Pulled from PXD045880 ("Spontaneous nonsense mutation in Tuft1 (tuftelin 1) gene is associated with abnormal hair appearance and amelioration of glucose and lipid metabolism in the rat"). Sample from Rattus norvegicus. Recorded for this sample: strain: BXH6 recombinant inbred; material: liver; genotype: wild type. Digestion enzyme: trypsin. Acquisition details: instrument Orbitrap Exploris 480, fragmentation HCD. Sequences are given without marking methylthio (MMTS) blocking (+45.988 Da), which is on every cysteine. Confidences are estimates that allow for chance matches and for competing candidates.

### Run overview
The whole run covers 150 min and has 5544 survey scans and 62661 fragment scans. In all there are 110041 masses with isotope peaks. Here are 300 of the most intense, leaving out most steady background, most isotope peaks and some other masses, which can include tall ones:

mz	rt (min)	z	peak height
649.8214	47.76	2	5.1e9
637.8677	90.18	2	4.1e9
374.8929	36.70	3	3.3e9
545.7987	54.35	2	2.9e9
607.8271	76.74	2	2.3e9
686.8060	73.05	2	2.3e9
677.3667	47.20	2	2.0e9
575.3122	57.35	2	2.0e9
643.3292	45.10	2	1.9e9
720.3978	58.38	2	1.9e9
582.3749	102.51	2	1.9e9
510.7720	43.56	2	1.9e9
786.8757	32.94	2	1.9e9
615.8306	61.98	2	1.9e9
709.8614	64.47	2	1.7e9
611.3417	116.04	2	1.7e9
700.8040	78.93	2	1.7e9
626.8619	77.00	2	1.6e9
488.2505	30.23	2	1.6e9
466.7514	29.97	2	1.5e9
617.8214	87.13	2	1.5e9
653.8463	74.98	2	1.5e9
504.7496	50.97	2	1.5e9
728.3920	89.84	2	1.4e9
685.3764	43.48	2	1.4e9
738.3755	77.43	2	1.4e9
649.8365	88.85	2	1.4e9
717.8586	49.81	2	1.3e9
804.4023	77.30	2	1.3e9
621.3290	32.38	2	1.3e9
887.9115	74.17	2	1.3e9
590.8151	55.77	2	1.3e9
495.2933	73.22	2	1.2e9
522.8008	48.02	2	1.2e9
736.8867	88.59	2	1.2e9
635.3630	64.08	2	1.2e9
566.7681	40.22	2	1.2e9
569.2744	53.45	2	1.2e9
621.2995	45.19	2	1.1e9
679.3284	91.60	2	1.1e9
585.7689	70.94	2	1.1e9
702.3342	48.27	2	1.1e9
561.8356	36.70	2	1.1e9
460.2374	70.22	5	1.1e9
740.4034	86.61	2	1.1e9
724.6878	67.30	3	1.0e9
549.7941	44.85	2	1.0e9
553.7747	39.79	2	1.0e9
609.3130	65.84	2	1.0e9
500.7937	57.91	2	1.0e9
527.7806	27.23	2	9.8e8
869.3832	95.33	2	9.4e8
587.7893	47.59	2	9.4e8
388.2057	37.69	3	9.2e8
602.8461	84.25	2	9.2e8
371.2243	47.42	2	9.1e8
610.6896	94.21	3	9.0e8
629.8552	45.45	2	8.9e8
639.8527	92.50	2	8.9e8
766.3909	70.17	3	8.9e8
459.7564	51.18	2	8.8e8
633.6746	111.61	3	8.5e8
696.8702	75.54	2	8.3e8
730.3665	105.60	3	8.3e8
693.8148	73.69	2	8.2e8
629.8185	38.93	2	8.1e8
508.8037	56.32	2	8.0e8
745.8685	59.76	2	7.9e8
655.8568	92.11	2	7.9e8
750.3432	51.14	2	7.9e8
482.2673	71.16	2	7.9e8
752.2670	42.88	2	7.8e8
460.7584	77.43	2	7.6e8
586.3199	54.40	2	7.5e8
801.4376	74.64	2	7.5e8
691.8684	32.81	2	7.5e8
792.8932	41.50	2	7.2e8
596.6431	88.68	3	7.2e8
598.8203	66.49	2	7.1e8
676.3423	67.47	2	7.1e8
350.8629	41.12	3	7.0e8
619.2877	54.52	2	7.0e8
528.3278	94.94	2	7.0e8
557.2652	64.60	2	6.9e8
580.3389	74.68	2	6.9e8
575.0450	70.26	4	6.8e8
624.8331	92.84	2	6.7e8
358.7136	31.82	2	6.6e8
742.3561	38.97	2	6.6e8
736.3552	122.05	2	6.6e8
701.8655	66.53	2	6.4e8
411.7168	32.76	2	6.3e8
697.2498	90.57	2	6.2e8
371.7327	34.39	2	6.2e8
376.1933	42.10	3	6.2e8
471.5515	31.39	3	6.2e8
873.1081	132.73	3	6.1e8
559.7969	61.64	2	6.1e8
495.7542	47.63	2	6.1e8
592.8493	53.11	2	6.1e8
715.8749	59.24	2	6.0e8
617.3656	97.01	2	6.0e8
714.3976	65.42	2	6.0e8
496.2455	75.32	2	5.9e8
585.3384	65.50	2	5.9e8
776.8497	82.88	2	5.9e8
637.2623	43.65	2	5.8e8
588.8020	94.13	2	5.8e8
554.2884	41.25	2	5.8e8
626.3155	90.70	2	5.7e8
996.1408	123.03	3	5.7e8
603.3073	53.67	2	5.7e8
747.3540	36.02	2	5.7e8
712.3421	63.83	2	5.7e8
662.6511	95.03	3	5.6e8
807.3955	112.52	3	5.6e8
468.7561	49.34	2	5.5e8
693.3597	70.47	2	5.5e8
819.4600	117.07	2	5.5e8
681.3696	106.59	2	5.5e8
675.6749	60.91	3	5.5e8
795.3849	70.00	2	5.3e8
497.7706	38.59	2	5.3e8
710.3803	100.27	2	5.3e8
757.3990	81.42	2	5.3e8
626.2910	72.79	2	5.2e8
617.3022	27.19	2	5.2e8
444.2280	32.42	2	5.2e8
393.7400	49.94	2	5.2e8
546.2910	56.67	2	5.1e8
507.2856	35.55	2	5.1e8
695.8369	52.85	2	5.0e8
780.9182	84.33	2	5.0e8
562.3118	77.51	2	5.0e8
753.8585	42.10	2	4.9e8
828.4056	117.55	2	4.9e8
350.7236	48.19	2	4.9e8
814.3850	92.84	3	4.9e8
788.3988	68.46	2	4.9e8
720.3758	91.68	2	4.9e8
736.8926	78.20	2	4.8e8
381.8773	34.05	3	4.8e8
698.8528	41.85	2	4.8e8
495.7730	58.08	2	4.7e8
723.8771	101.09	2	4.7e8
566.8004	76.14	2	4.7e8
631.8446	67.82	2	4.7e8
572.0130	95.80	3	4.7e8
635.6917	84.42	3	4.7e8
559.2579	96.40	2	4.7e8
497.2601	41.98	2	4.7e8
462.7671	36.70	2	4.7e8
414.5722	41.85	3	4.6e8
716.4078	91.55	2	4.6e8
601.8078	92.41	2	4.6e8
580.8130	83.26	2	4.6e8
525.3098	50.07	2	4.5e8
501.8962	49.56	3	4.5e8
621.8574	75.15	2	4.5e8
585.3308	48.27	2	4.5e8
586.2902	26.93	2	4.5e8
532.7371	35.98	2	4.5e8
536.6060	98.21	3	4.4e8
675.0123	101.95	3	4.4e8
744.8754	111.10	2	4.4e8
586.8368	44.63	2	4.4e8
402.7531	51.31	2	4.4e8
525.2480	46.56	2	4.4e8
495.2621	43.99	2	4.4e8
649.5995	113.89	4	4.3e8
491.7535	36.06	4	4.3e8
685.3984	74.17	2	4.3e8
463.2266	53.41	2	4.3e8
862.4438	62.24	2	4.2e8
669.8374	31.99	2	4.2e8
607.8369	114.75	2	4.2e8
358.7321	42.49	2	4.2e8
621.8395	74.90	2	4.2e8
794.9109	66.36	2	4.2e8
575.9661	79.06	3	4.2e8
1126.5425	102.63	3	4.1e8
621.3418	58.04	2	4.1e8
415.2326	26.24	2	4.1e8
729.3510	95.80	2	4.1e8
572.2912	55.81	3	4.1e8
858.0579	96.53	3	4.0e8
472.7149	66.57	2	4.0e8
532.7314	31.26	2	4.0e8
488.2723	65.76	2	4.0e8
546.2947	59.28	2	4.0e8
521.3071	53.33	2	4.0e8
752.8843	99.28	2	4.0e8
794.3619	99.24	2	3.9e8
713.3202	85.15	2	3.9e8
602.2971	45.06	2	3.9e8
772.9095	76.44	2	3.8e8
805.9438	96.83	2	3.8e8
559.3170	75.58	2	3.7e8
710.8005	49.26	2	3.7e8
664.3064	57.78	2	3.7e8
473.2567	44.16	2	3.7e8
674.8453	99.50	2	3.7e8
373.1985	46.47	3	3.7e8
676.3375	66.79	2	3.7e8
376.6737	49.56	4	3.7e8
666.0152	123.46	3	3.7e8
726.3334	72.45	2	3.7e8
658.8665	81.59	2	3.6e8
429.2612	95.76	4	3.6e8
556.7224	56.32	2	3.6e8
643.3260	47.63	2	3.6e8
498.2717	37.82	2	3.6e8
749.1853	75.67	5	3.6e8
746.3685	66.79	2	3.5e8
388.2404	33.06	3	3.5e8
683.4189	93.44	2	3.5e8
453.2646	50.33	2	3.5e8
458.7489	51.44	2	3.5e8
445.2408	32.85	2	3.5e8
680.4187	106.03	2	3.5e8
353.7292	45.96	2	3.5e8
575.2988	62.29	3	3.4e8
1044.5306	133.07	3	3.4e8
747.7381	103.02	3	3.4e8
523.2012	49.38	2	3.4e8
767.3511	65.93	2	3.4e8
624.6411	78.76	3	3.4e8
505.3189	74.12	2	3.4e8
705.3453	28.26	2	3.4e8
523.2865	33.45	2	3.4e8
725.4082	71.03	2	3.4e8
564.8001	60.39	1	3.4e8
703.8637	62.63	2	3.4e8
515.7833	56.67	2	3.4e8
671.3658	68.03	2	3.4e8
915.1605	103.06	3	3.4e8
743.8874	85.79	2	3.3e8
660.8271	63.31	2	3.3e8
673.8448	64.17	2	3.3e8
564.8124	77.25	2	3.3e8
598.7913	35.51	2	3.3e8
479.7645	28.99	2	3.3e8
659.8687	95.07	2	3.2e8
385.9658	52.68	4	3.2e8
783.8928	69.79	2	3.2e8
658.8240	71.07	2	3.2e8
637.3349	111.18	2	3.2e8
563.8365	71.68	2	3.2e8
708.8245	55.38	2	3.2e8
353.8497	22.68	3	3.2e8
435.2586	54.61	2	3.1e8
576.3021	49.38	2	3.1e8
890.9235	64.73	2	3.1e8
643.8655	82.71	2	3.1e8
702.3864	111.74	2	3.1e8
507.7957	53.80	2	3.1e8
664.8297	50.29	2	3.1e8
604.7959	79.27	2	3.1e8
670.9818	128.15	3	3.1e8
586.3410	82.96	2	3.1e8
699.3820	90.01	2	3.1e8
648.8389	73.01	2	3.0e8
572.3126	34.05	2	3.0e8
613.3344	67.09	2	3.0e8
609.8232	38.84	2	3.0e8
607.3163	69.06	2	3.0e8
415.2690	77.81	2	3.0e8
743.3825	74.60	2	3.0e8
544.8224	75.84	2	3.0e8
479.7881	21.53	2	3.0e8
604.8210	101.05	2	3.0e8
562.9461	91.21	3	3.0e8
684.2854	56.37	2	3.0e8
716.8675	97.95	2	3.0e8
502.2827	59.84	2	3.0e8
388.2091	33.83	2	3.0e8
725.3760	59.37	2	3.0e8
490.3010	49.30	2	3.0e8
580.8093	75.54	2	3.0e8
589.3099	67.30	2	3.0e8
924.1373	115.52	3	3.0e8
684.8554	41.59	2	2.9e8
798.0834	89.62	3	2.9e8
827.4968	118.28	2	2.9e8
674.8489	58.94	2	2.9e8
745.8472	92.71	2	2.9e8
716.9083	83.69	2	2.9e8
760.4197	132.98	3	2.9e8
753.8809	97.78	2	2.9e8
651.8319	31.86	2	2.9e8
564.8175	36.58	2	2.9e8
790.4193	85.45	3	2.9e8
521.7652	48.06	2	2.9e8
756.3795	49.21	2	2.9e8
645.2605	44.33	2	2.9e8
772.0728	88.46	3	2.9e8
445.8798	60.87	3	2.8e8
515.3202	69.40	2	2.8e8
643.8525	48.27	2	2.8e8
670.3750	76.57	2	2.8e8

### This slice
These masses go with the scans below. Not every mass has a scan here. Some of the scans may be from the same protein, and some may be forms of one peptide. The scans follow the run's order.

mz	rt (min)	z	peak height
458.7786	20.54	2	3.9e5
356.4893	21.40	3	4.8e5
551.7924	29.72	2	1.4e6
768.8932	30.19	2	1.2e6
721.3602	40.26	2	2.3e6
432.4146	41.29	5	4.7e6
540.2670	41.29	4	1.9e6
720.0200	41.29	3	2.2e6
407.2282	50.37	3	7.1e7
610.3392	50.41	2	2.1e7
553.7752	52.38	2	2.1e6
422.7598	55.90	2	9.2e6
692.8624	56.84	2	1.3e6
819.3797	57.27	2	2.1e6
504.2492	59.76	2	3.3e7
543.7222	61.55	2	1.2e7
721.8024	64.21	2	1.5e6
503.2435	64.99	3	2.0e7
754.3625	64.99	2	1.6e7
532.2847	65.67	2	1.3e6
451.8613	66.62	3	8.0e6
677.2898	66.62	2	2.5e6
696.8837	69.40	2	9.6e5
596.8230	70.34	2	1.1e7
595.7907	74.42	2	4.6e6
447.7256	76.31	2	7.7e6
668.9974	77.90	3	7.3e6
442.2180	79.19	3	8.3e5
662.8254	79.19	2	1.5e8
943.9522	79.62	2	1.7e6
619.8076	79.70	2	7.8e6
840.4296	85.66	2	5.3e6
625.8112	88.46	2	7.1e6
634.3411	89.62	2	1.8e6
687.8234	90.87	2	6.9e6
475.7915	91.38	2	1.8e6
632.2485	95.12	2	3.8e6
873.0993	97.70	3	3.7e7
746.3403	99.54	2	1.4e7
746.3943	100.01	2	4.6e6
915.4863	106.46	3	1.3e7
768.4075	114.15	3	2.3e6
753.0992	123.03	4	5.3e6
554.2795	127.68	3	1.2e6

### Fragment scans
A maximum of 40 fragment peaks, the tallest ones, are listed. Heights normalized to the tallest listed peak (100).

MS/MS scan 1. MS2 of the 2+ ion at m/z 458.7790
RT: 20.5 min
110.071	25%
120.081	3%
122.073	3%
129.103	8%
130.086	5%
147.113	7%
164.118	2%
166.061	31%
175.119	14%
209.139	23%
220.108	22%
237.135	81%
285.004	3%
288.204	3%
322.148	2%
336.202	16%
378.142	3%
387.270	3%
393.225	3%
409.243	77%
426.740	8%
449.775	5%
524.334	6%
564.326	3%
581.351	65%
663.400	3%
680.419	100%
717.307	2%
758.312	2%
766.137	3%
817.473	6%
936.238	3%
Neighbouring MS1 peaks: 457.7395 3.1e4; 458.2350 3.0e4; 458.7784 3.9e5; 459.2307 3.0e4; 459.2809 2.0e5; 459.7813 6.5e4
First choice: VHVGHVIR
Confidence: confident, 99%
Lower-ranked matches: nothing close
Protein: Solute carrier family 4 member 1 adaptor protein (Slc4a1ap, A0A8I6A1K0)
Peak assignments:
y1 +R	175.119
y2 +I	288.204
y3 +V	387.270
y4 +H	524.334
y5 +G	581.351
y6 +V	680.419
y7 +H	817.473
y7 2+	409.243
b2 +VH	237.135
b3 +V	336.202
b4 +G	393.225
y5-NH3	564.326
y6-NH3	663.400
a2	209.139
p-H2O 2+	449.775
imm. H	110.071

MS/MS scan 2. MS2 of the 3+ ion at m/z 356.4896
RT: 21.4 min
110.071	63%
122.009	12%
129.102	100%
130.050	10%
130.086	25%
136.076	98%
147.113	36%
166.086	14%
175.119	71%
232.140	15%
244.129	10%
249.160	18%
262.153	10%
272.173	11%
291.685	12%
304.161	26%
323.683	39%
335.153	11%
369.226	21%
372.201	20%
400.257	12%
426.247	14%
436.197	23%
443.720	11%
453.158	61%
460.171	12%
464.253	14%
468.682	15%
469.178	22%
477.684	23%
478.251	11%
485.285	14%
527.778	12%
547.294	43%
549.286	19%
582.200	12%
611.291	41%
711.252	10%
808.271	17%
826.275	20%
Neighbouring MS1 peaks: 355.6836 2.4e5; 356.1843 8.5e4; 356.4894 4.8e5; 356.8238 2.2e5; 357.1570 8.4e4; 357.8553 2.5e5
First choice: LKDEECER
Confidence: confident, 99%
Lower-ranked matches: nothing close
Protein: Guanine nucleotide exchange factor for Rab-3A (Rab3il1, Q99NH3) (or a close relative)
Peak assignments:
y1 +R	175.119
y2 +E	304.161
y3 +C	453.158
y4 +E	582.200
y6 +DE	826.275
y7 2+ +K	477.684
y7-H2O 2+	468.682
y7-NH3 2+	469.178

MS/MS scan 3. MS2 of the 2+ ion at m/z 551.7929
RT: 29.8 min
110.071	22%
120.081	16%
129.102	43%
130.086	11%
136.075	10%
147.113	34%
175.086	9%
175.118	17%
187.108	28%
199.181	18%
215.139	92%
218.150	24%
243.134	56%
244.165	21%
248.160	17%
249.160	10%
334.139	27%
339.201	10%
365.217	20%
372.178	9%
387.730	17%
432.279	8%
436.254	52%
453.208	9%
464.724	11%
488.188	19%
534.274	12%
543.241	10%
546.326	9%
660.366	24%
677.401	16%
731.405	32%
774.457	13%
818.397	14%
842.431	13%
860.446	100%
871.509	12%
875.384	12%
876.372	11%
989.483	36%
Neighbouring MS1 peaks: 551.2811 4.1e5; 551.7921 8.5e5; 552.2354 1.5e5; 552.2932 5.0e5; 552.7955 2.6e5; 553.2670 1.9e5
First choice: LEEANNALTK
Confidence: confident, 99%
Lower-ranked matches: nothing close
Protein: Rho-associated protein kinase 1 (Rock1, Q63644)
Peak assignments:
y1 +K	147.113
y2 +T	248.160
y4 +AL	432.279
y5 +N	546.326
y6 +N	660.366
y7 +A	731.405
y8 +E	860.446
y9 +E	989.483
b2 +LE	243.134
b3 +E	372.178
y1-H2O	129.102
y1-NH3	130.086
y8-H2O	842.431
a2	215.139

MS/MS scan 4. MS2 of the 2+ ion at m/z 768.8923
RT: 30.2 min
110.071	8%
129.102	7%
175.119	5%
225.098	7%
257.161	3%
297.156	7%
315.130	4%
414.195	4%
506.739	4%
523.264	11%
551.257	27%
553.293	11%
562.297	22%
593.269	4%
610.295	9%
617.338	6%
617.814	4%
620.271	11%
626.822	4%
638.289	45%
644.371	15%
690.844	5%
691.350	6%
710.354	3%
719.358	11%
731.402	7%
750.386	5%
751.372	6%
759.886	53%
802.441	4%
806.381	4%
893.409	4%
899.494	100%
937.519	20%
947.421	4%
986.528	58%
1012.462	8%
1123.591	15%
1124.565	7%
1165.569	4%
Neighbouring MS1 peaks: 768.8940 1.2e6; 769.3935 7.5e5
First choice: VGGAEHSPASPSALTR
Confidence: confident, 99%
Lower-ranked matches: nothing close
Protein: Lipase maturation factor (rCG_34458, A6HD36)
Peak assignments:
y1 +R	175.119
y6	644.371
y7 +S	731.402
y8 +A	802.441
y9 +P	899.494
y10 +S	986.528
y11 +H	1123.591
y11 2+	562.297
y12 2+ +E	626.822
y14 2+ +GA	690.844
y15 2+ +G	719.358
b5	414.195
b6 +H	551.257
b7 +S	638.289
b9 +PA	806.381
b10 +S	893.409
y11-H2O 2+	553.293
y12-H2O 2+	617.814
y15-H2O 2+	710.354
b7-H2O	620.271
a2	129.102
a6	523.264
a7	610.295
p-H2O 2+	759.886
int. HS	225.098
int. GGAE	315.130
imm. H	110.071
y14 2+ 13C	691.350

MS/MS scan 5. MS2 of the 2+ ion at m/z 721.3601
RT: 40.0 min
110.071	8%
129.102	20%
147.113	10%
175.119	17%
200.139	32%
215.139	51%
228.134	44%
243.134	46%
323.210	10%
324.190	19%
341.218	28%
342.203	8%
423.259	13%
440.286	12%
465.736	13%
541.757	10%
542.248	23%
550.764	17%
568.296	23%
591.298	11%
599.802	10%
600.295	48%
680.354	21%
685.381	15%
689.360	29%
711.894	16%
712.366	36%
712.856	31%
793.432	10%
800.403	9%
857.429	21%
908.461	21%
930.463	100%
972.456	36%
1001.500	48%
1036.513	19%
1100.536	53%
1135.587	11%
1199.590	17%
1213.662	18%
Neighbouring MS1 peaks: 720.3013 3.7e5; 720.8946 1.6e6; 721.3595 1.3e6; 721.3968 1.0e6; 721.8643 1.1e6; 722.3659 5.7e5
First choice: EIVQDGDHM(ox)IIR
Confidence: confident, 99%
Lower-ranked matches: nothing close
Protein: Retinol-binding protein 1 (Rbp1, P02696)
Peak assignments:
y1 +R	175.119
y5	685.381
y6 +D	800.403
y7 +G	857.429
y8 +D	972.456
y9 2+ +Q	550.764
y10 +V	1199.590
y10 2+	600.295
b2 +EI	243.134
b3 +V	342.203
y7-CH4SO	793.432
y8-CH4SO	908.461
y9-CH4SO	1036.513
y9-H2O 2+	541.757
y9-NH3 2+	542.248
y10-CH4SO	1135.587
y10-CH4SO 2+	568.296
b3-H2O	324.190
a2	215.139
p-CH4SO 2+	689.360
int. VQ-CO	200.139
int. VQ	228.134
int. IVQ	341.218
imm. H	110.071

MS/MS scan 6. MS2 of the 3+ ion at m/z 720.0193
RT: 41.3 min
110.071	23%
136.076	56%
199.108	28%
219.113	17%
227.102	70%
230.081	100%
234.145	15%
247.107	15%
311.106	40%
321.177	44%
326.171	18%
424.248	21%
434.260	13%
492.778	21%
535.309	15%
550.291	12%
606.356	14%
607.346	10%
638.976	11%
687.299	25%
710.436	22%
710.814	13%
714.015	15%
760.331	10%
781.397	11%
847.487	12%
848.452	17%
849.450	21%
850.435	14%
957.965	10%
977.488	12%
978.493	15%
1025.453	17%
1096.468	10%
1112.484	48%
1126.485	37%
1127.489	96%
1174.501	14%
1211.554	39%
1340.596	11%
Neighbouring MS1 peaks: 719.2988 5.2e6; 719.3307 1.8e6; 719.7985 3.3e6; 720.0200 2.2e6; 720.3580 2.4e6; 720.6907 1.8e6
First choice: SGVTDHYALDDHHALHLTR
Confidence: fairly confident, 90%
Lower-ranked matches: nothing close
Protein: Methylcrotonoyl-CoA carboxylase beta chain, mitochondrial (Mccc2, Q5XIT9)
Peak assignments:
y6	710.436
y7 +H	847.487
y7 2+	424.248
y8 2+ +H	492.778
y9 2+ +D	550.291
y13 2+	781.397
y16 2+ +TDH	957.965
y16 3+	638.976
b7	760.331
b11	1174.501
p-H2O 3+	714.015
imm. H	110.071
imm. Y	136.076
Looks chimeric with: YM(ox)CENQATISSK [z=2] - y2 234.145, b2 311.106, y3 321.177, y4 434.260, y5 535.309, y8 848.452, y9 977.488, y10 1126.485

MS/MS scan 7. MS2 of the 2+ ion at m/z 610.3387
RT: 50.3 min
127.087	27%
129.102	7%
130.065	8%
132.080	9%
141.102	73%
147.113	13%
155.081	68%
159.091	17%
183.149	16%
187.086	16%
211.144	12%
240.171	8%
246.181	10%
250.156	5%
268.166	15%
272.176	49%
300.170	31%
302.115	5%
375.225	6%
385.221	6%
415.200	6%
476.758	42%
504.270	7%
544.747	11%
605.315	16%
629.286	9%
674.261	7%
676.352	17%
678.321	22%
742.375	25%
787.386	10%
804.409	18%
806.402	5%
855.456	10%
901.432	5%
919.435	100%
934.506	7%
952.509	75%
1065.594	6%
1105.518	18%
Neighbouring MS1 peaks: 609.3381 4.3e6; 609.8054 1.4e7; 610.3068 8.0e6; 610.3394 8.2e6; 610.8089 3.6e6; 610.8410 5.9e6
First choice: GPLPIIEDTHK
Confidence: confident, 99%
Lower-ranked matches: nothing close
Protein: Cytochrome P450 2C23 (Cyp2c23, P24470)
Peak assignments:
y1 +K	147.113
y3 +TH	385.221
y5 +ED	629.286
y6 +I	742.375
y7 +I	855.456
y8 +P	952.509
y8 2+	476.758
y9 +L	1065.594
b2 +GP	155.081
b3 +L	268.166
y1-H2O	129.102
y8-H2O	934.506
b3-H2O	250.156
a2	127.087
a3	240.171
Looks chimeric with: LWDQATEEVK [z=2] - y2 246.181, b2 300.170, y3 375.225, b3 415.200, y4 504.270, y5 605.315, y6 676.352, y7 804.409, y8 919.435, y9 1105.518

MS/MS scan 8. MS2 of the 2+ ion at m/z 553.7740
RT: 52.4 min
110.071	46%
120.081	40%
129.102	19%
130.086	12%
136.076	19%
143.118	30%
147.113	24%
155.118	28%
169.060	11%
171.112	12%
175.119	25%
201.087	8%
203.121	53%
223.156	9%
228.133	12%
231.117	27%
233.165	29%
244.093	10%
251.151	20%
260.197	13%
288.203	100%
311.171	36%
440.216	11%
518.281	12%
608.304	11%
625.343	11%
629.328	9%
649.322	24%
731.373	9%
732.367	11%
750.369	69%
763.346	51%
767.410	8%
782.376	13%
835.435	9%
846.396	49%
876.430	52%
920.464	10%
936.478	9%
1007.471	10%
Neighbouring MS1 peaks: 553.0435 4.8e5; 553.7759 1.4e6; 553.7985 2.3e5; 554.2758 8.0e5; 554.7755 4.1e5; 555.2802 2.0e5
First choice: EGGITMEELK
Confidence: confident, 99%
Lower-ranked matches: nothing close
Protein: C4b-binding protein beta chain (C4bpb, Q63515)
Peak assignments:
y1 +K	147.113
y2 +L	260.197
y4 +EE	518.281
y5 +M	649.322
y6 +T	750.369
b3 +EGG	244.093
y1-H2O	129.102
y1-NH3	130.086
b2-H2O	169.060
b5-H2O	440.216
int. GGI	228.133

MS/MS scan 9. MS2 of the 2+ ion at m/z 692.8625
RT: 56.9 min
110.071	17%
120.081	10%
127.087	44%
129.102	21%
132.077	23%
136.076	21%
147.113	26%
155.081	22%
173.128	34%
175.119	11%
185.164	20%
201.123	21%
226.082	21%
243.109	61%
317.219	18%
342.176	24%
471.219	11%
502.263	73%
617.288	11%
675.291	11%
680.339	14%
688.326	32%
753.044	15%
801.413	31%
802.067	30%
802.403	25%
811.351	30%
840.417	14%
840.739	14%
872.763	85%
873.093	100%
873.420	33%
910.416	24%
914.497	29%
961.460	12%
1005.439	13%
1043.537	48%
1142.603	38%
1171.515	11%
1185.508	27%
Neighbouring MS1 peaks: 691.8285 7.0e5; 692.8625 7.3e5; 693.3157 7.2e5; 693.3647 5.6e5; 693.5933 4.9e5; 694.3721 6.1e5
First choice: NQVELIADPETR
Confidence: confident, 99%
Lower-ranked matches: nothing close
Protein: Polynucleotide kinase 3'-phosphatase (Pnkp, A0A0G2JUH4)
Peak assignments:
y1 +R	175.119
y4 +PET	502.263
y5 +D	617.288
y6 +A	688.326
y7 +I	801.413
y8 +L	914.497
y9 +E	1043.537
y10 +V	1142.603
b2 +NQ	243.109
b3 +V	342.176
b4 +E	471.219
b2-NH3	226.082

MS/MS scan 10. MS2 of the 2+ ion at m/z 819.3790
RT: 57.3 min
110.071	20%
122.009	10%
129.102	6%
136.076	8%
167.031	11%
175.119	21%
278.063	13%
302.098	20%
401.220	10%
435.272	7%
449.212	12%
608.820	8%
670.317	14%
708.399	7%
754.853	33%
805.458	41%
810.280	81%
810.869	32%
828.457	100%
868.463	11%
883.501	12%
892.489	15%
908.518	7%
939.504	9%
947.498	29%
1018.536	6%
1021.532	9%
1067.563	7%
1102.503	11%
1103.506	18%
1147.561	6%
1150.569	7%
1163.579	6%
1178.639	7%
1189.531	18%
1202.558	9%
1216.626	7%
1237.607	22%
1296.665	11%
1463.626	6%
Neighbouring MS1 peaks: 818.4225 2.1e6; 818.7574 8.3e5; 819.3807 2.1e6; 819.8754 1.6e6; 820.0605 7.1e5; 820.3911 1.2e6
First choice: DADVSEESPPPLPER
Confidence: fairly confident, 90%
Lower-ranked matches: nothing close
Protein: Tyrosine-protein phosphatase non-receptor type 12 (Ptpn12, A6K5C4)
Peak assignments:
y1 +R	175.119
y6	708.399
y7 +P	805.458
y8 +S	892.489
y9 +E	1021.532
y10 +E	1150.569
y11 +S	1237.607
b3 +DAD	302.098
p-NH3 2+	810.869

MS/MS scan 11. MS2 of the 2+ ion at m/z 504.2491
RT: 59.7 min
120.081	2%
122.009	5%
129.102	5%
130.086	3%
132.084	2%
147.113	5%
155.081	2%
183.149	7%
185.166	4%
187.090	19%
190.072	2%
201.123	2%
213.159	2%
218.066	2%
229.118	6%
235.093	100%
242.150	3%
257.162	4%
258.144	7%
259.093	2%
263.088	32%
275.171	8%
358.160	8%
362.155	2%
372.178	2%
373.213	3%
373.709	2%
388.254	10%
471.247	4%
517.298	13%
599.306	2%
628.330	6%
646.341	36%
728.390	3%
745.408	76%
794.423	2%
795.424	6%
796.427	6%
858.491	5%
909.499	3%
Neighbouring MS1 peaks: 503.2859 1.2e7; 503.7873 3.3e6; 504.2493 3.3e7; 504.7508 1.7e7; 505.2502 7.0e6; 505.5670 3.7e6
First choice: CLVEELQK
Confidence: confident, 99%
Lower-ranked matches: nothing close
Protein: Cytochrome P450 2C23 (Cyp2c23, P24470)
Peak assignments:
y1 +K	147.113
y2 +Q	275.171
y3 +L	388.254
y4 +E	517.298
y5 +E	646.341
y6 +V	745.408
y6 2+	373.213
y7 +L	858.491
b2 +CL	263.088
b3 +V	362.155
y1-H2O	129.102
y1-NH3	130.086
y2-H2O	257.162
y2-NH3	258.144
y5-H2O	628.330
y6-NH3	728.390
a1	122.009
a2	235.093
int. LV-CO	185.166
int. VE-CO	201.123
int. LV	213.159
int. VE	229.118
int. LQ	242.150
int. EE	259.093
int. VEE	358.160
int. EEL	372.178
int. LVEE	471.247

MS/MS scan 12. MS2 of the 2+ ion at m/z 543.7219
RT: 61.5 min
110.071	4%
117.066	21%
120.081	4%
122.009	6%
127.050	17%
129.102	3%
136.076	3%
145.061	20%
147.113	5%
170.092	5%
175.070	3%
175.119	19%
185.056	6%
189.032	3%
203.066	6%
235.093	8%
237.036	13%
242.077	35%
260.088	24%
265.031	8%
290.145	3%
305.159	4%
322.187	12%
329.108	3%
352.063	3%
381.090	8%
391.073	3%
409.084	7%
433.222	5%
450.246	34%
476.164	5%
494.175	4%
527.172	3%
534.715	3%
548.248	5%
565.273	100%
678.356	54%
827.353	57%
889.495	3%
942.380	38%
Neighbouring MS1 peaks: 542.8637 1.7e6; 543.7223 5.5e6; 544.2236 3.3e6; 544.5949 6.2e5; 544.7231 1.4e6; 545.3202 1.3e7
First choice: GSDCIDQFR
Confidence: confident, 99%
Lower-ranked matches: nothing close
Protein: Mitochondrial intermembrane space import and assembly protein 40 (Chchd4, Q5BJN5)
Peak assignments:
y1 +R	175.119
y2 +F	322.187
y3 +Q	450.246
y4 +D	565.273
y5 +I	678.356
y6 +C	827.353
y7 +D	942.380
b2 +GS	145.061
b3 +D	260.088
b4 +C	409.084
y2-NH3	305.159
y3-NH3	433.222
y4-NH3	548.248
b2-H2O	127.050
b3-H2O	242.077
b4-H2O	391.073
a2	117.066
a4	381.090
p-H2O 2+	534.715
int. SD-CO	175.070
int. SD-H2O	185.056
int. SD	203.066
int. DC-CO	237.036
int. DC	265.031
int. SDC	352.063
imm. F	120.081

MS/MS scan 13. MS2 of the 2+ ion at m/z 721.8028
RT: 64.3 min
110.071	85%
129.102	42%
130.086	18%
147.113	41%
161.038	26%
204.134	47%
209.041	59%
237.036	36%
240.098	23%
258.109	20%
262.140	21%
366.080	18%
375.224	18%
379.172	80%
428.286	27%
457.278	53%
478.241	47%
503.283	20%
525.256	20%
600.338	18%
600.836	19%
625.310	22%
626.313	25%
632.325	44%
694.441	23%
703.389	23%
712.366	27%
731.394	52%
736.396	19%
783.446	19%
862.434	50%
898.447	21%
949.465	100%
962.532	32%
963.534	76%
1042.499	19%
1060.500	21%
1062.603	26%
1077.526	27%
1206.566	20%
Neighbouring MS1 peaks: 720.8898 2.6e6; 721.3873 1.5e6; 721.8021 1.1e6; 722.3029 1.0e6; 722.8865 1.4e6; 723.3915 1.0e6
First choice: SCEQSMVEQLDK
Confidence: confident, 99%
Lower-ranked matches: nothing close
Protein: BRCA2 and CDKN1A interacting protein (Bccip, D3ZB65)
Peak assignments:
y1 +K	147.113
y2 +D	262.140
y3 +L	375.224
y4 +Q	503.283
y5 +E	632.325
y6 +V	731.394
y7 +M	862.434
y8 +S	949.465
y9 +Q	1077.526
y10 +E	1206.566
b2 +SC	237.036
b3 +E	366.080
y1-H2O	129.102
y1-NH3	130.086
y9-NH3	1060.500
a2	209.041

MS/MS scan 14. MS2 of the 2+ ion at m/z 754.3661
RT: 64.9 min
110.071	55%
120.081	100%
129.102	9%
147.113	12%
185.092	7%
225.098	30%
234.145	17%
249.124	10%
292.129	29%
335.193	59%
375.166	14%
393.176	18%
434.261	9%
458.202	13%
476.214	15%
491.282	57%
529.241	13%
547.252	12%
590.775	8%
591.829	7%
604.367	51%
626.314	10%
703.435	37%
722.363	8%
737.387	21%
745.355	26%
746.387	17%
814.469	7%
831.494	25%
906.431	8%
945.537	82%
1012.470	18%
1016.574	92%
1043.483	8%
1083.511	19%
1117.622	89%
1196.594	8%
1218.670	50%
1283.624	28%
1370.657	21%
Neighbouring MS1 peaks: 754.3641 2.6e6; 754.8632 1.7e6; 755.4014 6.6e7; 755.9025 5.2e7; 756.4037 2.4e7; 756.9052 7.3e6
First choice: HSSLAGCQIINYR
Confidence: fairly confident, 90%
Lower-ranked matches: nothing close
Protein: Clathrin heavy chain 1 (Cltc, P11442)
Peak assignments:
y8	1012.470
y9 +A	1083.511
y10 +L	1196.594
y11 +S	1283.624
y12 +S	1370.657
b2 +HS	225.098
p-H2O 2+	745.355
imm. H	110.071

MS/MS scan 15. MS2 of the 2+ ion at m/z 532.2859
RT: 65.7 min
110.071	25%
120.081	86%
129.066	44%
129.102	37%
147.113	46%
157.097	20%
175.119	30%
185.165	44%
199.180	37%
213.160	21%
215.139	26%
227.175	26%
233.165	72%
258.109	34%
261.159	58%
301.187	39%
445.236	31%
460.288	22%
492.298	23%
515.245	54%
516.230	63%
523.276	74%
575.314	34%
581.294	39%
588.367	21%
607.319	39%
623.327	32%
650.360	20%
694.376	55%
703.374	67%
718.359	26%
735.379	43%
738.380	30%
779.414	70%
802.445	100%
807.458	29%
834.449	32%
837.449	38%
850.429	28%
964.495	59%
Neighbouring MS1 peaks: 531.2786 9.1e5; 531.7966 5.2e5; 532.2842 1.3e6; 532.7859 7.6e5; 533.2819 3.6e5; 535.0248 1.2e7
First choice: VGQGVCLTLK
Confidence: confident, 99%
Lower-ranked matches: nothing close
Protein: Protein RRP5 homolog (Pdcd11, D3ZNI3)
Peak assignments:
y1 +K	147.113
y5	623.327
y7 +GV	779.414
y9 +GQ	964.495
b2 +VG	157.097
y8-H2O 2+	445.236
a2	129.102
p-H2O 2+	523.276

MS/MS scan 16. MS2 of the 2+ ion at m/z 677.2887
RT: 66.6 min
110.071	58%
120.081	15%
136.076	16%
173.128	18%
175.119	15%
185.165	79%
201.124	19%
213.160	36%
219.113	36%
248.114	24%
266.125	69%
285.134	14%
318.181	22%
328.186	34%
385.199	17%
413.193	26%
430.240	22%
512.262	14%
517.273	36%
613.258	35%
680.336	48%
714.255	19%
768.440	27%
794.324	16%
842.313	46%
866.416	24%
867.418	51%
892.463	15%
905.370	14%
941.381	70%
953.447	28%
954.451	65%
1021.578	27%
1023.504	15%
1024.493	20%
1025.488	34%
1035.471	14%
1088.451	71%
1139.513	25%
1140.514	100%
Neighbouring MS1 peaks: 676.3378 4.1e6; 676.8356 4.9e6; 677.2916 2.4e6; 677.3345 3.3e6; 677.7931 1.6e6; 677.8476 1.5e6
First choice: GAHFVQLCCQR
Confidence: confident, 99%
Lower-ranked matches: nothing close
Protein: Methylcrotonoyl-CoA carboxylase beta chain, mitochondrial (Mccc2, Q5XIT9)
Peak assignments:
y1 +R	175.119
y5	714.255
y6 +Q	842.313
y7 +V	941.381
y8 +F	1088.451
y9 2+ +H	613.258
b3 +GAH	266.125
b4 +F	413.193
b5 +V	512.262
b3-H2O	248.114
a4	385.199
imm. H	110.071
imm. F	120.081
Looks chimeric with: VLDASWYSPGTR [z=2] - b2 213.160, b3 328.186, y4 430.240, y5 517.273, y6 680.336, y7 866.416, y8 953.447, y10 1139.513

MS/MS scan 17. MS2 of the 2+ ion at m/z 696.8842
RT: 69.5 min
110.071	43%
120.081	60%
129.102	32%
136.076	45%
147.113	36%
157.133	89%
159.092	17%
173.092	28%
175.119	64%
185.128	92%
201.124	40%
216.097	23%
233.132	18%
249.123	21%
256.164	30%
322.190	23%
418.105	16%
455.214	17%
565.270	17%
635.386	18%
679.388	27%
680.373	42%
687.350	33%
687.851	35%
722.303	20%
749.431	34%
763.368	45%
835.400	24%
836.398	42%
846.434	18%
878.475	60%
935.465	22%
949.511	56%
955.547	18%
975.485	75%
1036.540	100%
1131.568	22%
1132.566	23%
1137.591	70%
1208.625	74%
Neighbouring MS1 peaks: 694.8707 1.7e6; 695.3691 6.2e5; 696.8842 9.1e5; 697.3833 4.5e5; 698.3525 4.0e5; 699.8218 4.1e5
First choice: ALATSAENTLVFR
Confidence: fairly confident, 90%
Lower-ranked matches: nothing close
Protein: KN motif and ankyrin repeat domain-containing protein 2 (Kank2, D3ZD05)
Peak assignments:
y1 +R	175.119
y2 +F	322.190
y5 +TLV	635.386
y6 +N	749.431
y7 +E	878.475
y8 +A	949.511
y9 +S	1036.540
y10 +T	1137.591
y11 +A	1208.625
b2 +AL	185.128
b3 +A	256.164
a2	157.133
int. AT	173.092
int. NT	216.097
imm. F	120.081

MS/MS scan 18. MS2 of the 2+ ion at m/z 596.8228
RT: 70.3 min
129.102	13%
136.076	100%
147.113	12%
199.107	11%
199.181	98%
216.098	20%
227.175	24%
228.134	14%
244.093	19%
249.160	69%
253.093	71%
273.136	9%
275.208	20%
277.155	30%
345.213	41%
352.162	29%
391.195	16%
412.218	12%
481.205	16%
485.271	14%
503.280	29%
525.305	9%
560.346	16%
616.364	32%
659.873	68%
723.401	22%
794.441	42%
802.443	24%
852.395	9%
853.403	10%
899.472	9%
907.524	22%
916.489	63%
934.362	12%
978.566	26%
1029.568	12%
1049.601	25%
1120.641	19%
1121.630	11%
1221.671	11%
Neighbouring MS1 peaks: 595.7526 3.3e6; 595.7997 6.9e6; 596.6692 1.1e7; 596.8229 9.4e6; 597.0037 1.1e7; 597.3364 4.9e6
First choice: YLNWIGTPTK
Confidence: confident, 99%
Lower-ranked matches: nothing close
Protein: 6-phosphofructo-2-kinase/fructose-2,6-bisphosphatase 1 (Pfkfb1, P07953)
Peak assignments:
y1 +K	147.113
y3 +PT	345.213
y5 +GT	503.280
y6 +I	616.364
y7 +W	802.443
y8 +N	916.489
y9 +L	1029.568
b2 +YL	277.155
b3 +N	391.195
y1-H2O	129.102
y5-H2O	485.271
y8-NH3	899.472
a2	249.160
int. TP	199.107
int. LN	228.134
imm. Y	136.076

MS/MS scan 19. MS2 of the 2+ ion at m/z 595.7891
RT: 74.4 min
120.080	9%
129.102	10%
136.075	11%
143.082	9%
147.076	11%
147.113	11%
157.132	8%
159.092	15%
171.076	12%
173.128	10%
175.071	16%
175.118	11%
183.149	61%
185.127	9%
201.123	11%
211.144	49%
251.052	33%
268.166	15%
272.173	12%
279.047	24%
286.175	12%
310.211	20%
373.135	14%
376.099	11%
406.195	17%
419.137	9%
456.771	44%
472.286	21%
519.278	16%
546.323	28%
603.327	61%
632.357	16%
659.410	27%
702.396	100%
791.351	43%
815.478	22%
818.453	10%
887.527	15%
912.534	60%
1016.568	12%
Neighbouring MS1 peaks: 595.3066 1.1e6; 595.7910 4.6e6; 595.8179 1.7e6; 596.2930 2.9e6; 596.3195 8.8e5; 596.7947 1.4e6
First choice: CEPIVMTVPR
Confidence: confident, 99%
Lower-ranked matches: nothing close
Protein: Coronin-1B (Coro1b, O89046) (or a close relative)
Peak assignments:
y1 +R	175.118
y2 +P	272.173
y4 +TV	472.286
y5 +M	603.327
y6 +V	702.396
y7 +I	815.478
y8 +P	912.534
y8 2+	456.771
b2 +CE	279.047
b3 +P	376.099
a2	251.052
int. TV-CO	173.128
int. PI-CO	183.149
int. TV	201.123
int. PI	211.144
int. PIV	310.211
Looks chimeric with: SSEDLLSALQK [z=2] - y1 147.113, b2 175.071, b4 419.137, y5 546.323, y6 659.410, y9 1016.568

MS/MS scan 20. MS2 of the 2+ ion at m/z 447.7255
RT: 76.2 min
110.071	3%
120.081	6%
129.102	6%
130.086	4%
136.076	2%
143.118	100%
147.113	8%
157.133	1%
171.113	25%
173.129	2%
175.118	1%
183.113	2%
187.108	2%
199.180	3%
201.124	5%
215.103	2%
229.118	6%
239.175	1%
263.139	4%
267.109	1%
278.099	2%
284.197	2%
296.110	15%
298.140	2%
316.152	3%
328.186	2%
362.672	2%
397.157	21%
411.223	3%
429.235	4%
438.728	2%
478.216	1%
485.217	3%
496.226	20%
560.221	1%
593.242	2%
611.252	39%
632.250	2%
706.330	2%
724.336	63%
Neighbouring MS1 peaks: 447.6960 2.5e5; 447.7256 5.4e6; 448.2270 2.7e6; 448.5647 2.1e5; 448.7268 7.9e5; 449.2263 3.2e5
First choice: GLLDVTCK
Confidence: confident, 99%
Lower-ranked matches: nothing close
Protein: S-phase kinase-associated protein 1 (Skp1, Q6PEC4)
Peak assignments:
y1 +K	147.113
y2 +C	296.110
y3 +T	397.157
y4 +V	496.226
y5 +D	611.252
y6 +L	724.336
y6 2+	362.672
b2 +GL	171.113
b3 +L	284.197
y1-H2O	129.102
y1-NH3	130.086
y2-H2O	278.099
y4-H2O	478.216
y5-H2O	593.242
y6-H2O	706.330
a2	143.118
int. VT-CO	173.129
int. VT-H2O	183.113
int. DV-CO	187.108
int. VT	201.124
int. DV	215.103
int. LD	229.118
int. DVT-H2O	298.140
int. DVT	316.152
int. LDV	328.186
int. LDVT	429.235

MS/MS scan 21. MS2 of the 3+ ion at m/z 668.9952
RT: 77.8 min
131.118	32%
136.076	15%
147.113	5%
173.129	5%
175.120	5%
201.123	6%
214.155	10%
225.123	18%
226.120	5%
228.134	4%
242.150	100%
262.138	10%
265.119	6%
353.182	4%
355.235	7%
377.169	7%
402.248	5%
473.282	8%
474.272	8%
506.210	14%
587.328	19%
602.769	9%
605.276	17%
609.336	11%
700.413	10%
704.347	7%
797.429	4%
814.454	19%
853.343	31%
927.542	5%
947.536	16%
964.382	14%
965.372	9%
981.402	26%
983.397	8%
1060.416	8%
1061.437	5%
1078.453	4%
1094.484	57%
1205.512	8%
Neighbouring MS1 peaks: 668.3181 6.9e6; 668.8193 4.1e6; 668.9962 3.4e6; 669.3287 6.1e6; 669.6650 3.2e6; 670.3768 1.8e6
First choice: EYMTEQIYPQIPDHLK
Confidence: tentative, 60%
Lower-ranked matches: nothing close
Protein: Squalene monooxygenase (Sqle, P52020), if the peptide is right
Peak assignments:
y1 +K	147.113
y5	609.336
y8 +PQI	947.536
y8 2+	474.272
a2	265.119
imm. Y	136.076
Looks chimeric with: LQIQCVVEDDK [z=2] - b2 242.150, y2 262.138, b3 355.235, y3 377.169, y4 506.210, y5 605.276, y6 704.347, y7 853.343, y8 981.402, y9 1094.484

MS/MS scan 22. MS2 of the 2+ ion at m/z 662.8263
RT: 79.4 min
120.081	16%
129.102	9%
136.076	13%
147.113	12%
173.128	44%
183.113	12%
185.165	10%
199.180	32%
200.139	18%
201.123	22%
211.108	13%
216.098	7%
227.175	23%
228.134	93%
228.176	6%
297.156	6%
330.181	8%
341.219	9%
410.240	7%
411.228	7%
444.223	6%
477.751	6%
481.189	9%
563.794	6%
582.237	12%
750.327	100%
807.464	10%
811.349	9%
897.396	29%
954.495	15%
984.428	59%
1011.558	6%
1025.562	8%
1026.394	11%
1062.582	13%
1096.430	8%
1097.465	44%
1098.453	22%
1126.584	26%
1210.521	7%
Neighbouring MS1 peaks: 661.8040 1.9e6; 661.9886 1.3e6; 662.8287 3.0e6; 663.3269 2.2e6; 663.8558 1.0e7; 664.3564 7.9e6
First choice: LNISFPATGCQK
Confidence: confident, 99%
Lower-ranked matches: nothing close
Protein: Small ribosomal subunit protein eS6 (Rps6, P62755)
Peak assignments:
y1 +K	147.113
y4 +GCQ	481.189
y5 +T	582.237
y7 +PA	750.327
y8 +F	897.396
y9 +S	984.428
b2 +LN	228.134
b3 +I	341.219
y1-H2O	129.102
b2-NH3	211.108
b4-H2O	410.240
b4-NH3	411.228
a2	200.139
int. IS-CO	173.128
int. IS-H2O	183.113
int. IS	201.123
imm. F	120.081

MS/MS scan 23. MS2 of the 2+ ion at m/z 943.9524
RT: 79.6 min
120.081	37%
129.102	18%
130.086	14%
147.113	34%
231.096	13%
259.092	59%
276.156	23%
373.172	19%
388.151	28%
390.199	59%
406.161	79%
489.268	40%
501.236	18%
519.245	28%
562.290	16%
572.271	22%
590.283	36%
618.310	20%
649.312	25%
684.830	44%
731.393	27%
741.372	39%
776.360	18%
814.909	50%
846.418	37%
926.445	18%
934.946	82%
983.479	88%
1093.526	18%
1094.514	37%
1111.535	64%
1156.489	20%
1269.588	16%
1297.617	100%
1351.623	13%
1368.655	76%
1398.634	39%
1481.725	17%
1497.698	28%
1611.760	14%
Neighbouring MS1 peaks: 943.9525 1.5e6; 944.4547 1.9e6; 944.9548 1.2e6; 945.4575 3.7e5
First choice: EEFLAWQHDLEVNEK
Confidence: confident, 99%
Lower-ranked matches: nothing close
Protein: 5'-AMP-activated protein kinase subunit beta-1 (Prkab1, P80386)
Peak assignments:
y1 +K	147.113
y2 +E	276.156
y3 +N	390.199
y4 +V	489.268
y5 +E	618.310
y6 +L	731.393
y7 +D	846.418
y8 +H	983.479
y9 +Q	1111.535
y10 +W	1297.617
y10 2+	649.312
y11 +A	1368.655
y11 2+	684.830
y12 +L	1481.725
y12 2+	741.372
y13 2+ +F	814.909
b2 +EE	259.092
b3 +F	406.161
b4 +L	519.245
b5 +A	590.283
b6 +W	776.360
b10	1269.588
b11 +E	1398.634
b12 +V	1497.698
y1-H2O	129.102
y1-NH3	130.086
y3-NH3	373.172
y9-H2O	1093.526
y9-NH3	1094.514
y11-NH3	1351.623
b3-H2O	388.151
b4-H2O	501.236
b5-H2O	572.271
a2	231.096
a5	562.290
p-H2O 2+	934.946
imm. F	120.081

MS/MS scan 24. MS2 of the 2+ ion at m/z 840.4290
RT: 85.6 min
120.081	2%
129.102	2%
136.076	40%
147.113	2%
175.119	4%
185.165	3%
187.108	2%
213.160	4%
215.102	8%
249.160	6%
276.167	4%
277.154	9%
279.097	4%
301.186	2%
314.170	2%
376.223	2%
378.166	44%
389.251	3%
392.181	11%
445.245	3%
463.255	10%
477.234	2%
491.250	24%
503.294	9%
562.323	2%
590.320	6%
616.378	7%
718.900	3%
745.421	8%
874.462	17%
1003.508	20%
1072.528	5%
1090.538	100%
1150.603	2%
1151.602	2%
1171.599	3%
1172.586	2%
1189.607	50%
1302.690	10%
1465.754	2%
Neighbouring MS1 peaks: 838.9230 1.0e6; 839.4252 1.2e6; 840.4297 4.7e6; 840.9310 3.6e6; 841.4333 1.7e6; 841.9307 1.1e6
First choice: VDYLVSEEEINLTR
Confidence: confident, 99%
Lower-ranked matches: nothing close
Protein: Synaptojanin-2-binding protein (Synj2bp, Q9WVJ4)
Peak assignments:
y1 +R	175.119
y2 +T	276.167
y3 +L	389.251
y4 +N	503.294
y5 +I	616.378
y6 +E	745.421
y7 +E	874.462
y8 +E	1003.508
y9 +S	1090.538
y10 +V	1189.607
y11 +L	1302.690
y12 +Y	1465.754
b2 +VD	215.102
b3 +Y	378.166
b4 +L	491.250
b5 +V	590.320
y9-H2O	1072.528
y10-H2O	1171.599
y10-NH3	1172.586
a2	187.108
a4	463.255
a5	562.323
int. LV-CO	185.165
int. LV	213.160
int. YL-CO	249.160
int. YL	277.154
int. DY	279.097
int. YLV	376.223
int. DYL	392.181
imm. Y	136.076

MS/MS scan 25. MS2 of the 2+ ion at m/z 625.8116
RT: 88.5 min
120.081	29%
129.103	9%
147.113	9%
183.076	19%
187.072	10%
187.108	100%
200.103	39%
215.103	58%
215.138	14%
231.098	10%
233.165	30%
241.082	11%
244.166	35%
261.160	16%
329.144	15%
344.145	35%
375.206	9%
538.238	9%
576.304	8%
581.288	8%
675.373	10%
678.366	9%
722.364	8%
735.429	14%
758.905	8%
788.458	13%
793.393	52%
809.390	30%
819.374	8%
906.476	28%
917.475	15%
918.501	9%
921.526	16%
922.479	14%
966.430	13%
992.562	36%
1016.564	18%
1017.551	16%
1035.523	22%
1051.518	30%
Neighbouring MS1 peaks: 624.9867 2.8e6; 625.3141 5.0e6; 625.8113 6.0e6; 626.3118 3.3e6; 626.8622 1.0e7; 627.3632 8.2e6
First choice: AQELSALLECK
Confidence: confident, 99%
Lower-ranked matches: nothing close
Protein: Haloacid dehalogenase-like hydrolase domain-containing 5 (Hdhd5, A0A8I6A520)
Peak assignments:
y1 +K	147.113
y4 +LEC	538.238
y6 +AL	722.364
y7 +S	809.390
y8 +L	922.479
y9 +E	1051.518
b2 +AQ	200.103
b3 +E	329.144
y1-H2O	129.103
y10-H2O 2+	581.288
b2-NH3	183.076

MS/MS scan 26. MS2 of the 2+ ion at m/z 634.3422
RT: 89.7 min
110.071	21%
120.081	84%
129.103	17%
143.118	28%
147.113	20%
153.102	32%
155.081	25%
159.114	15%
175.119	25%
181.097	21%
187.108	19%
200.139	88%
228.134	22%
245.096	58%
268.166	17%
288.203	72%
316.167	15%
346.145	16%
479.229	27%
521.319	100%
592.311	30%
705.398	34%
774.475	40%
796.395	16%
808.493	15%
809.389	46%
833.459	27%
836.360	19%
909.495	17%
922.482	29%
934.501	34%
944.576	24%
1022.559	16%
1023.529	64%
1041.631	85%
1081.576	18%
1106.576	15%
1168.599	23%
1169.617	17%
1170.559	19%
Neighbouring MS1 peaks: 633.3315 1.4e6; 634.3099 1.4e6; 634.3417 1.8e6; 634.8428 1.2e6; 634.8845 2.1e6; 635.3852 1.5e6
First choice: VSFTQIISNMK
Confidence: confident, 99%
Lower-ranked matches: nothing close
Protein: Small ribosomal subunit protein mS31 (Mrps31, B0BN56)
Peak assignments:
y1 +K	147.113
y4 +SNM	479.229
y5 +I	592.311
y6 +I	705.398
y7 +Q	833.459
y8 +T	934.501
y9 +F	1081.576
y10 +S	1168.599
b2 +VS	187.108
y1-H2O	129.103
b3-H2O	316.167
a2	159.114
imm. F	120.081

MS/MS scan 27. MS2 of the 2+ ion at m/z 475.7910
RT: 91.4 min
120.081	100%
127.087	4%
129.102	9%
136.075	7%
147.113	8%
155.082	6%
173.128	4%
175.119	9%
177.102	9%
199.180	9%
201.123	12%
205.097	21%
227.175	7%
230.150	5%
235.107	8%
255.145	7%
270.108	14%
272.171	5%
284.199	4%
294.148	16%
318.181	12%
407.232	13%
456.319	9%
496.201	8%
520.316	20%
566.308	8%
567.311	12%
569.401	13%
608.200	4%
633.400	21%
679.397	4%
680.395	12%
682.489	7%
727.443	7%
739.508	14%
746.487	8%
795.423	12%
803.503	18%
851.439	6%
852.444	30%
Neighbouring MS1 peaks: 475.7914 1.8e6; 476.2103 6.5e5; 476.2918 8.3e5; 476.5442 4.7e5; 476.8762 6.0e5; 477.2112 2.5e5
First choice: FGLLLLM(ox)K
Confidence: confident, 99%
Lower-ranked matches: nothing close
Protein: Cytochrome P450 2C23 (Cyp2c23, P24470)
Peak assignments:
y1 +K	147.113
y2 +M(ox)	294.148
y3 +L	407.232
y4 +L	520.316
y5 +L	633.400
y6 +L	746.487
y7 +G	803.503
b2 +FG	205.097
b3 +L	318.181
y1-H2O	129.102
y2-CH4SO	230.150
y4-CH4SO	456.319
y5-CH4SO	569.401
y6-CH4SO	682.489
y7-CH4SO	739.508
a2	177.102
int. LL-CO	199.180
int. LL	227.175
int. GLL	284.199
imm. F	120.081

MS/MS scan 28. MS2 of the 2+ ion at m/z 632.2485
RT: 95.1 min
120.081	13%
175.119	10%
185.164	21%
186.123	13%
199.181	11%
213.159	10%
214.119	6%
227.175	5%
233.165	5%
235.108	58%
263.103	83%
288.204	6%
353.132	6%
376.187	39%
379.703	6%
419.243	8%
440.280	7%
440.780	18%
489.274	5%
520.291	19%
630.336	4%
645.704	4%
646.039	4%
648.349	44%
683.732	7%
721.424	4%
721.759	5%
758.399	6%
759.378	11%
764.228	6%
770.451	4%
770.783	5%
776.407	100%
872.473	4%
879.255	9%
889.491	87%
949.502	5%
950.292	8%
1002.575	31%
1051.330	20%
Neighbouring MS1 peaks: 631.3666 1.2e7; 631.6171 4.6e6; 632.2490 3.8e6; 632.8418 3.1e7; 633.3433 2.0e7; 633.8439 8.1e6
First choice: VLTADFCDGCK
Confidence: fairly confident, 90%
Lower-ranked matches: nothing close
Protein: AarF domain containing kinase 5 (Adck5, G3V9I7)
Peak assignments:
y3 +GCK	353.132
y6 +FCD	764.228
y7 +D	879.255
y8 +A	950.292
y9 +T	1051.330
b2 +VL	213.159
a2	185.164
imm. F	120.081
Looks chimeric with: DFLLQQTMLR [z=2] - y1 175.119, b2 263.103, y2 288.204, b3 376.187, y3 419.243, b4 489.274, y4 520.291, y5 648.349, y6 776.407, y7 889.491, y8 1002.575

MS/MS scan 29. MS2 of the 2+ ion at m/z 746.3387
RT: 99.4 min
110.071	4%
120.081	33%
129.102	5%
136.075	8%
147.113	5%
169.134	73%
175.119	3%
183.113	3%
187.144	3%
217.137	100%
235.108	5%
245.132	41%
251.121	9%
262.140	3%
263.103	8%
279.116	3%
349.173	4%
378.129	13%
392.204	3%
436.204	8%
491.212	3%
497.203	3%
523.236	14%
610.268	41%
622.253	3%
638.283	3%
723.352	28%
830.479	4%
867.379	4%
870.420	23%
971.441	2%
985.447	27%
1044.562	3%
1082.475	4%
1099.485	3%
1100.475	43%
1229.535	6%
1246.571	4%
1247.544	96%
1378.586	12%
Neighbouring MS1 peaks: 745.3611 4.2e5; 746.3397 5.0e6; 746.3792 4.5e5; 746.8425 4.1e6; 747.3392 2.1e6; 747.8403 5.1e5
First choice: IMFECNDGYILK
Confidence: fairly confident, 90%
Lower-ranked matches: nothing close
Protein: C4b-binding protein beta chain (C4bpb, Q63515)
Peak assignments:
y1 +K	147.113
y8	971.441
y9 +E	1100.475
y10 +F	1247.544
y11 +M	1378.586
b2 +IM	245.132
b3 +F	392.204
y1-H2O	129.102
y9-H2O	1082.475
y10-H2O	1229.535
a2	217.137
int. MF-CO	251.121
int. MF	279.116
imm. F	120.081
imm. Y	136.075

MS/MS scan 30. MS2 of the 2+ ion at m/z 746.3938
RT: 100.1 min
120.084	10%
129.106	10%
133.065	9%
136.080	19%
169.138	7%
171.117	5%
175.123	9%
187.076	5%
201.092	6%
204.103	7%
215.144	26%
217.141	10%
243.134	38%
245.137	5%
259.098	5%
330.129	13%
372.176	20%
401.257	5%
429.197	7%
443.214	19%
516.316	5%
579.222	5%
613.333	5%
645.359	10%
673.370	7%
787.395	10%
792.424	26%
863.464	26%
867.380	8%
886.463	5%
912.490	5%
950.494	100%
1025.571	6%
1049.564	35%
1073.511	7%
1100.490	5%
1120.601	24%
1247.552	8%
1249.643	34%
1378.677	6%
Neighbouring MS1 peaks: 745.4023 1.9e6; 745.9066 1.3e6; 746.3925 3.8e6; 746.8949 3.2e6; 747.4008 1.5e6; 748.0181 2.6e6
First choice: IEEAVSAFEELVR
Confidence: confident, 99%
Lower-ranked matches: nothing close
Protein: Aspartate-beta-hydroxylase (Asph, A0ABK0M848)
Peak assignments:
y4	516.316
y5 +E	645.359
y6 +F	792.424
y7 +A	863.464
y8 +S	950.494
y9 +V	1049.564
y10 +A	1120.601
y11 +E	1249.643
y12 +E	1378.677
b2 +IE	243.134
b3 +E	372.176
b4 +A	443.214
int. EEA	330.129
int. EEAV	429.197

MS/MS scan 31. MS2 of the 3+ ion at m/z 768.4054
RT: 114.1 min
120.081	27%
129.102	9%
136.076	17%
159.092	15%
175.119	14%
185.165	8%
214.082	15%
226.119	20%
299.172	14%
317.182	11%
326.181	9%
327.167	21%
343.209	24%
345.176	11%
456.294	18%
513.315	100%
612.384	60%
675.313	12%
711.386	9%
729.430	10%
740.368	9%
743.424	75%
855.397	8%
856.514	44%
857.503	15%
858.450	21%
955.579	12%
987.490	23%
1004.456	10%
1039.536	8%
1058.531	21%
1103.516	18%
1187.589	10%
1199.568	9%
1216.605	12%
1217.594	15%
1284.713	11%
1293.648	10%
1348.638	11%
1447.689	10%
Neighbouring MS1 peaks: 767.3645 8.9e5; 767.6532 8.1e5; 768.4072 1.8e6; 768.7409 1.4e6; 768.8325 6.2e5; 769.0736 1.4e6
First choice: GSSIPQFTNSPTMVIMVGLPAR
Confidence: confident, 99%
Lower-ranked matches: nothing close
Protein: 6-phosphofructo-2-kinase/fructose-2,6-bisphosphatase 1 (Pfkfb1, P07953)
Peak assignments:
y1 +R	175.119
y3 +PA	343.209
y4 +L	456.294
y5 +G	513.315
y6 +V	612.384
y7 +M	743.424
y8 +I	856.514
y9 +V	955.579
y12 +PTM	1284.713
b4	345.176
b14	1447.689
y3-NH3	326.181
y16-H2O 2+	858.450
b3-H2O	214.082
b4-H2O	327.167
b12-H2O	1199.568
a4	317.182
int. PQ	226.119
int. PQFTNS	675.313
imm. F	120.081

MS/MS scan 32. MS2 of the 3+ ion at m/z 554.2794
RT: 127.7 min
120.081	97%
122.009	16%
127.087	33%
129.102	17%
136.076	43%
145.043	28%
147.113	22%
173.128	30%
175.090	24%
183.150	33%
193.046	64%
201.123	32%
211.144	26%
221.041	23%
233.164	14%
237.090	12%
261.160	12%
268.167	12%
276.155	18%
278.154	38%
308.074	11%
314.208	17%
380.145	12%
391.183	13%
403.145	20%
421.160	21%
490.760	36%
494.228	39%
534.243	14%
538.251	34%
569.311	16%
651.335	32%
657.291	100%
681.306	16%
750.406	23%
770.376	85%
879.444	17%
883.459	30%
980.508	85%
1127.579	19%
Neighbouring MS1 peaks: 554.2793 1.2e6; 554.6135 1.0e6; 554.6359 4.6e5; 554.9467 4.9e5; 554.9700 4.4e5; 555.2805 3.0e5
First choice: ACSIIFPLIYSEMK
Confidence: confident, 99%
Lower-ranked matches: nothing close
Protein: Squalene monooxygenase (Sqle, P52020)
Peak assignments:
y1 +K	147.113
y2 +M	278.154
y4 +SE	494.228
y5 +Y	657.291
y6 +I	770.376
y7 +L	883.459
y8 +P	980.508
y8 2+	490.760
y9 +F	1127.579
b2 +AC	221.041
b3 +S	308.074
b4 +I	421.160
b5 +I	534.243
b6 +F	681.306
y1-H2O	129.102
b4-H2O	403.145
a2	193.046
int. SI-CO	173.128
int. PL-CO	183.150
int. SI	201.123
int. PL	211.144
int. IF-CO	233.164
int. IF	261.160
int. SII	314.208
int. YSE	380.145
imm. F	120.081
imm. Y	136.076

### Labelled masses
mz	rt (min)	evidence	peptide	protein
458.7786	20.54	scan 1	VHVGHVIR	Slc4a1ap
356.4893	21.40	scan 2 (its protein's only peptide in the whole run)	LKDEECER	Rab3il1 (or a close relative) (rests on one peptide)
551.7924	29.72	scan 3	LEEANNALTK	Rock1
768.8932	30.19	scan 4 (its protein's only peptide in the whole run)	VGGAEHSPASPSALTR	Lipase maturation factor (A6HD36) (rests on one peptide)
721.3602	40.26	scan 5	EIVQDGDHM(ox)IIR	Rbp1
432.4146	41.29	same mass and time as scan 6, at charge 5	SGVTDHYALDDHHALHLTR	Mccc2
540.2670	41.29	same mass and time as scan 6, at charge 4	SGVTDHYALDDHHALHLTR	Mccc2
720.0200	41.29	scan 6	SGVTDHYALDDHHALHLTR	Mccc2
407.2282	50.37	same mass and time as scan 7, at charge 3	GPLPIIEDTHK	Cyp2c23
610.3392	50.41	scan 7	GPLPIIEDTHK	Cyp2c23
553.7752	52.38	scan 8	EGGITMEELK	C4bpb
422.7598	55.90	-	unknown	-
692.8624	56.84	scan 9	NQVELIADPETR	Pnkp
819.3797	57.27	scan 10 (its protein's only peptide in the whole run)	DADVSEESPPPLPER	Ptpn12 (rests on one peptide)
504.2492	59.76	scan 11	CLVEELQK	Cyp2c23
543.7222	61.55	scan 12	GSDCIDQFR	Chchd4
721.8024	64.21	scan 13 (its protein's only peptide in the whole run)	SCEQSMVEQLDK	Bccip (rests on one peptide)
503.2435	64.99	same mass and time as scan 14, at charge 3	HSSLAGCQIINYR	Cltc
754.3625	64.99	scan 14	HSSLAGCQIINYR	Cltc
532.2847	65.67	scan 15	VGQGVCLTLK	Pdcd11
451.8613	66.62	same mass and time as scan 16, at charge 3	GAHFVQLCCQR	Mccc2
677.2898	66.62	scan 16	GAHFVQLCCQR	Mccc2
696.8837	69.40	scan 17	ALATSAENTLVFR	Kank2
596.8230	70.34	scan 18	YLNWIGTPTK	Pfkfb1
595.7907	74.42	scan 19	CEPIVMTVPR	Coro1b (or a close relative)
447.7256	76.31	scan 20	GLLDVTCK	Skp1
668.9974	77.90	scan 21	EYMTEQIYPQIPDHLK (uncertain)	Sqle, if the peptide is right
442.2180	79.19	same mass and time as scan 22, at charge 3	LNISFPATGCQK	Rps6
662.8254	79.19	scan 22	LNISFPATGCQK	Rps6
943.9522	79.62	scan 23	EEFLAWQHDLEVNEK	Prkab1
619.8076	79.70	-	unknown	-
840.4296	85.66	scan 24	VDYLVSEEEINLTR	Synj2bp
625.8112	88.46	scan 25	AQELSALLECK	Hdhd5
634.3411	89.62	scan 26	VSFTQIISNMK	Mrps31
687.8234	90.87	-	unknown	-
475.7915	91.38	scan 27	FGLLLLM(ox)K	Cyp2c23
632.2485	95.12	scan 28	VLTADFCDGCK	Adck5
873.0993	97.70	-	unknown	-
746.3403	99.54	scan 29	IMFECNDGYILK	C4bpb
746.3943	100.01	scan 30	IEEAVSAFEELVR	Asph
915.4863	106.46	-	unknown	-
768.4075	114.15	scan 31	GSSIPQFTNSPTMVIMVGLPAR	Pfkfb1
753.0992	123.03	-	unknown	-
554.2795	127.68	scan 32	ACSIIFPLIYSEMK	Sqle

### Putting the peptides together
- Scans 6 and 16: 2 peptides of Methylcrotonoyl-CoA carboxylase beta chain, mitochondrial (Mccc2, Q5XIT9). These scans cover residues 270-288 and 384-394 of its 563 residues.
- Scans 7, 11 and 27: 3 peptides of Cytochrome P450 2C23 (Cyp2c23, P24470). These scans cover residues 102-112, 155-162 and 312-319 of its 494 residues.
- Scans 8 and 29: 2 peptides of C4b-binding protein beta chain (C4bpb, Q63515). These scans cover residues 100-111 and 229-238 of its 258 residues.
- Scans 18 and 31: 2 peptides of 6-phosphofructo-2-kinase/fructose-2,6-bisphosphatase 1 (Pfkfb1, P07953). These scans cover residues 32-53 and 65-74 of its 471 residues.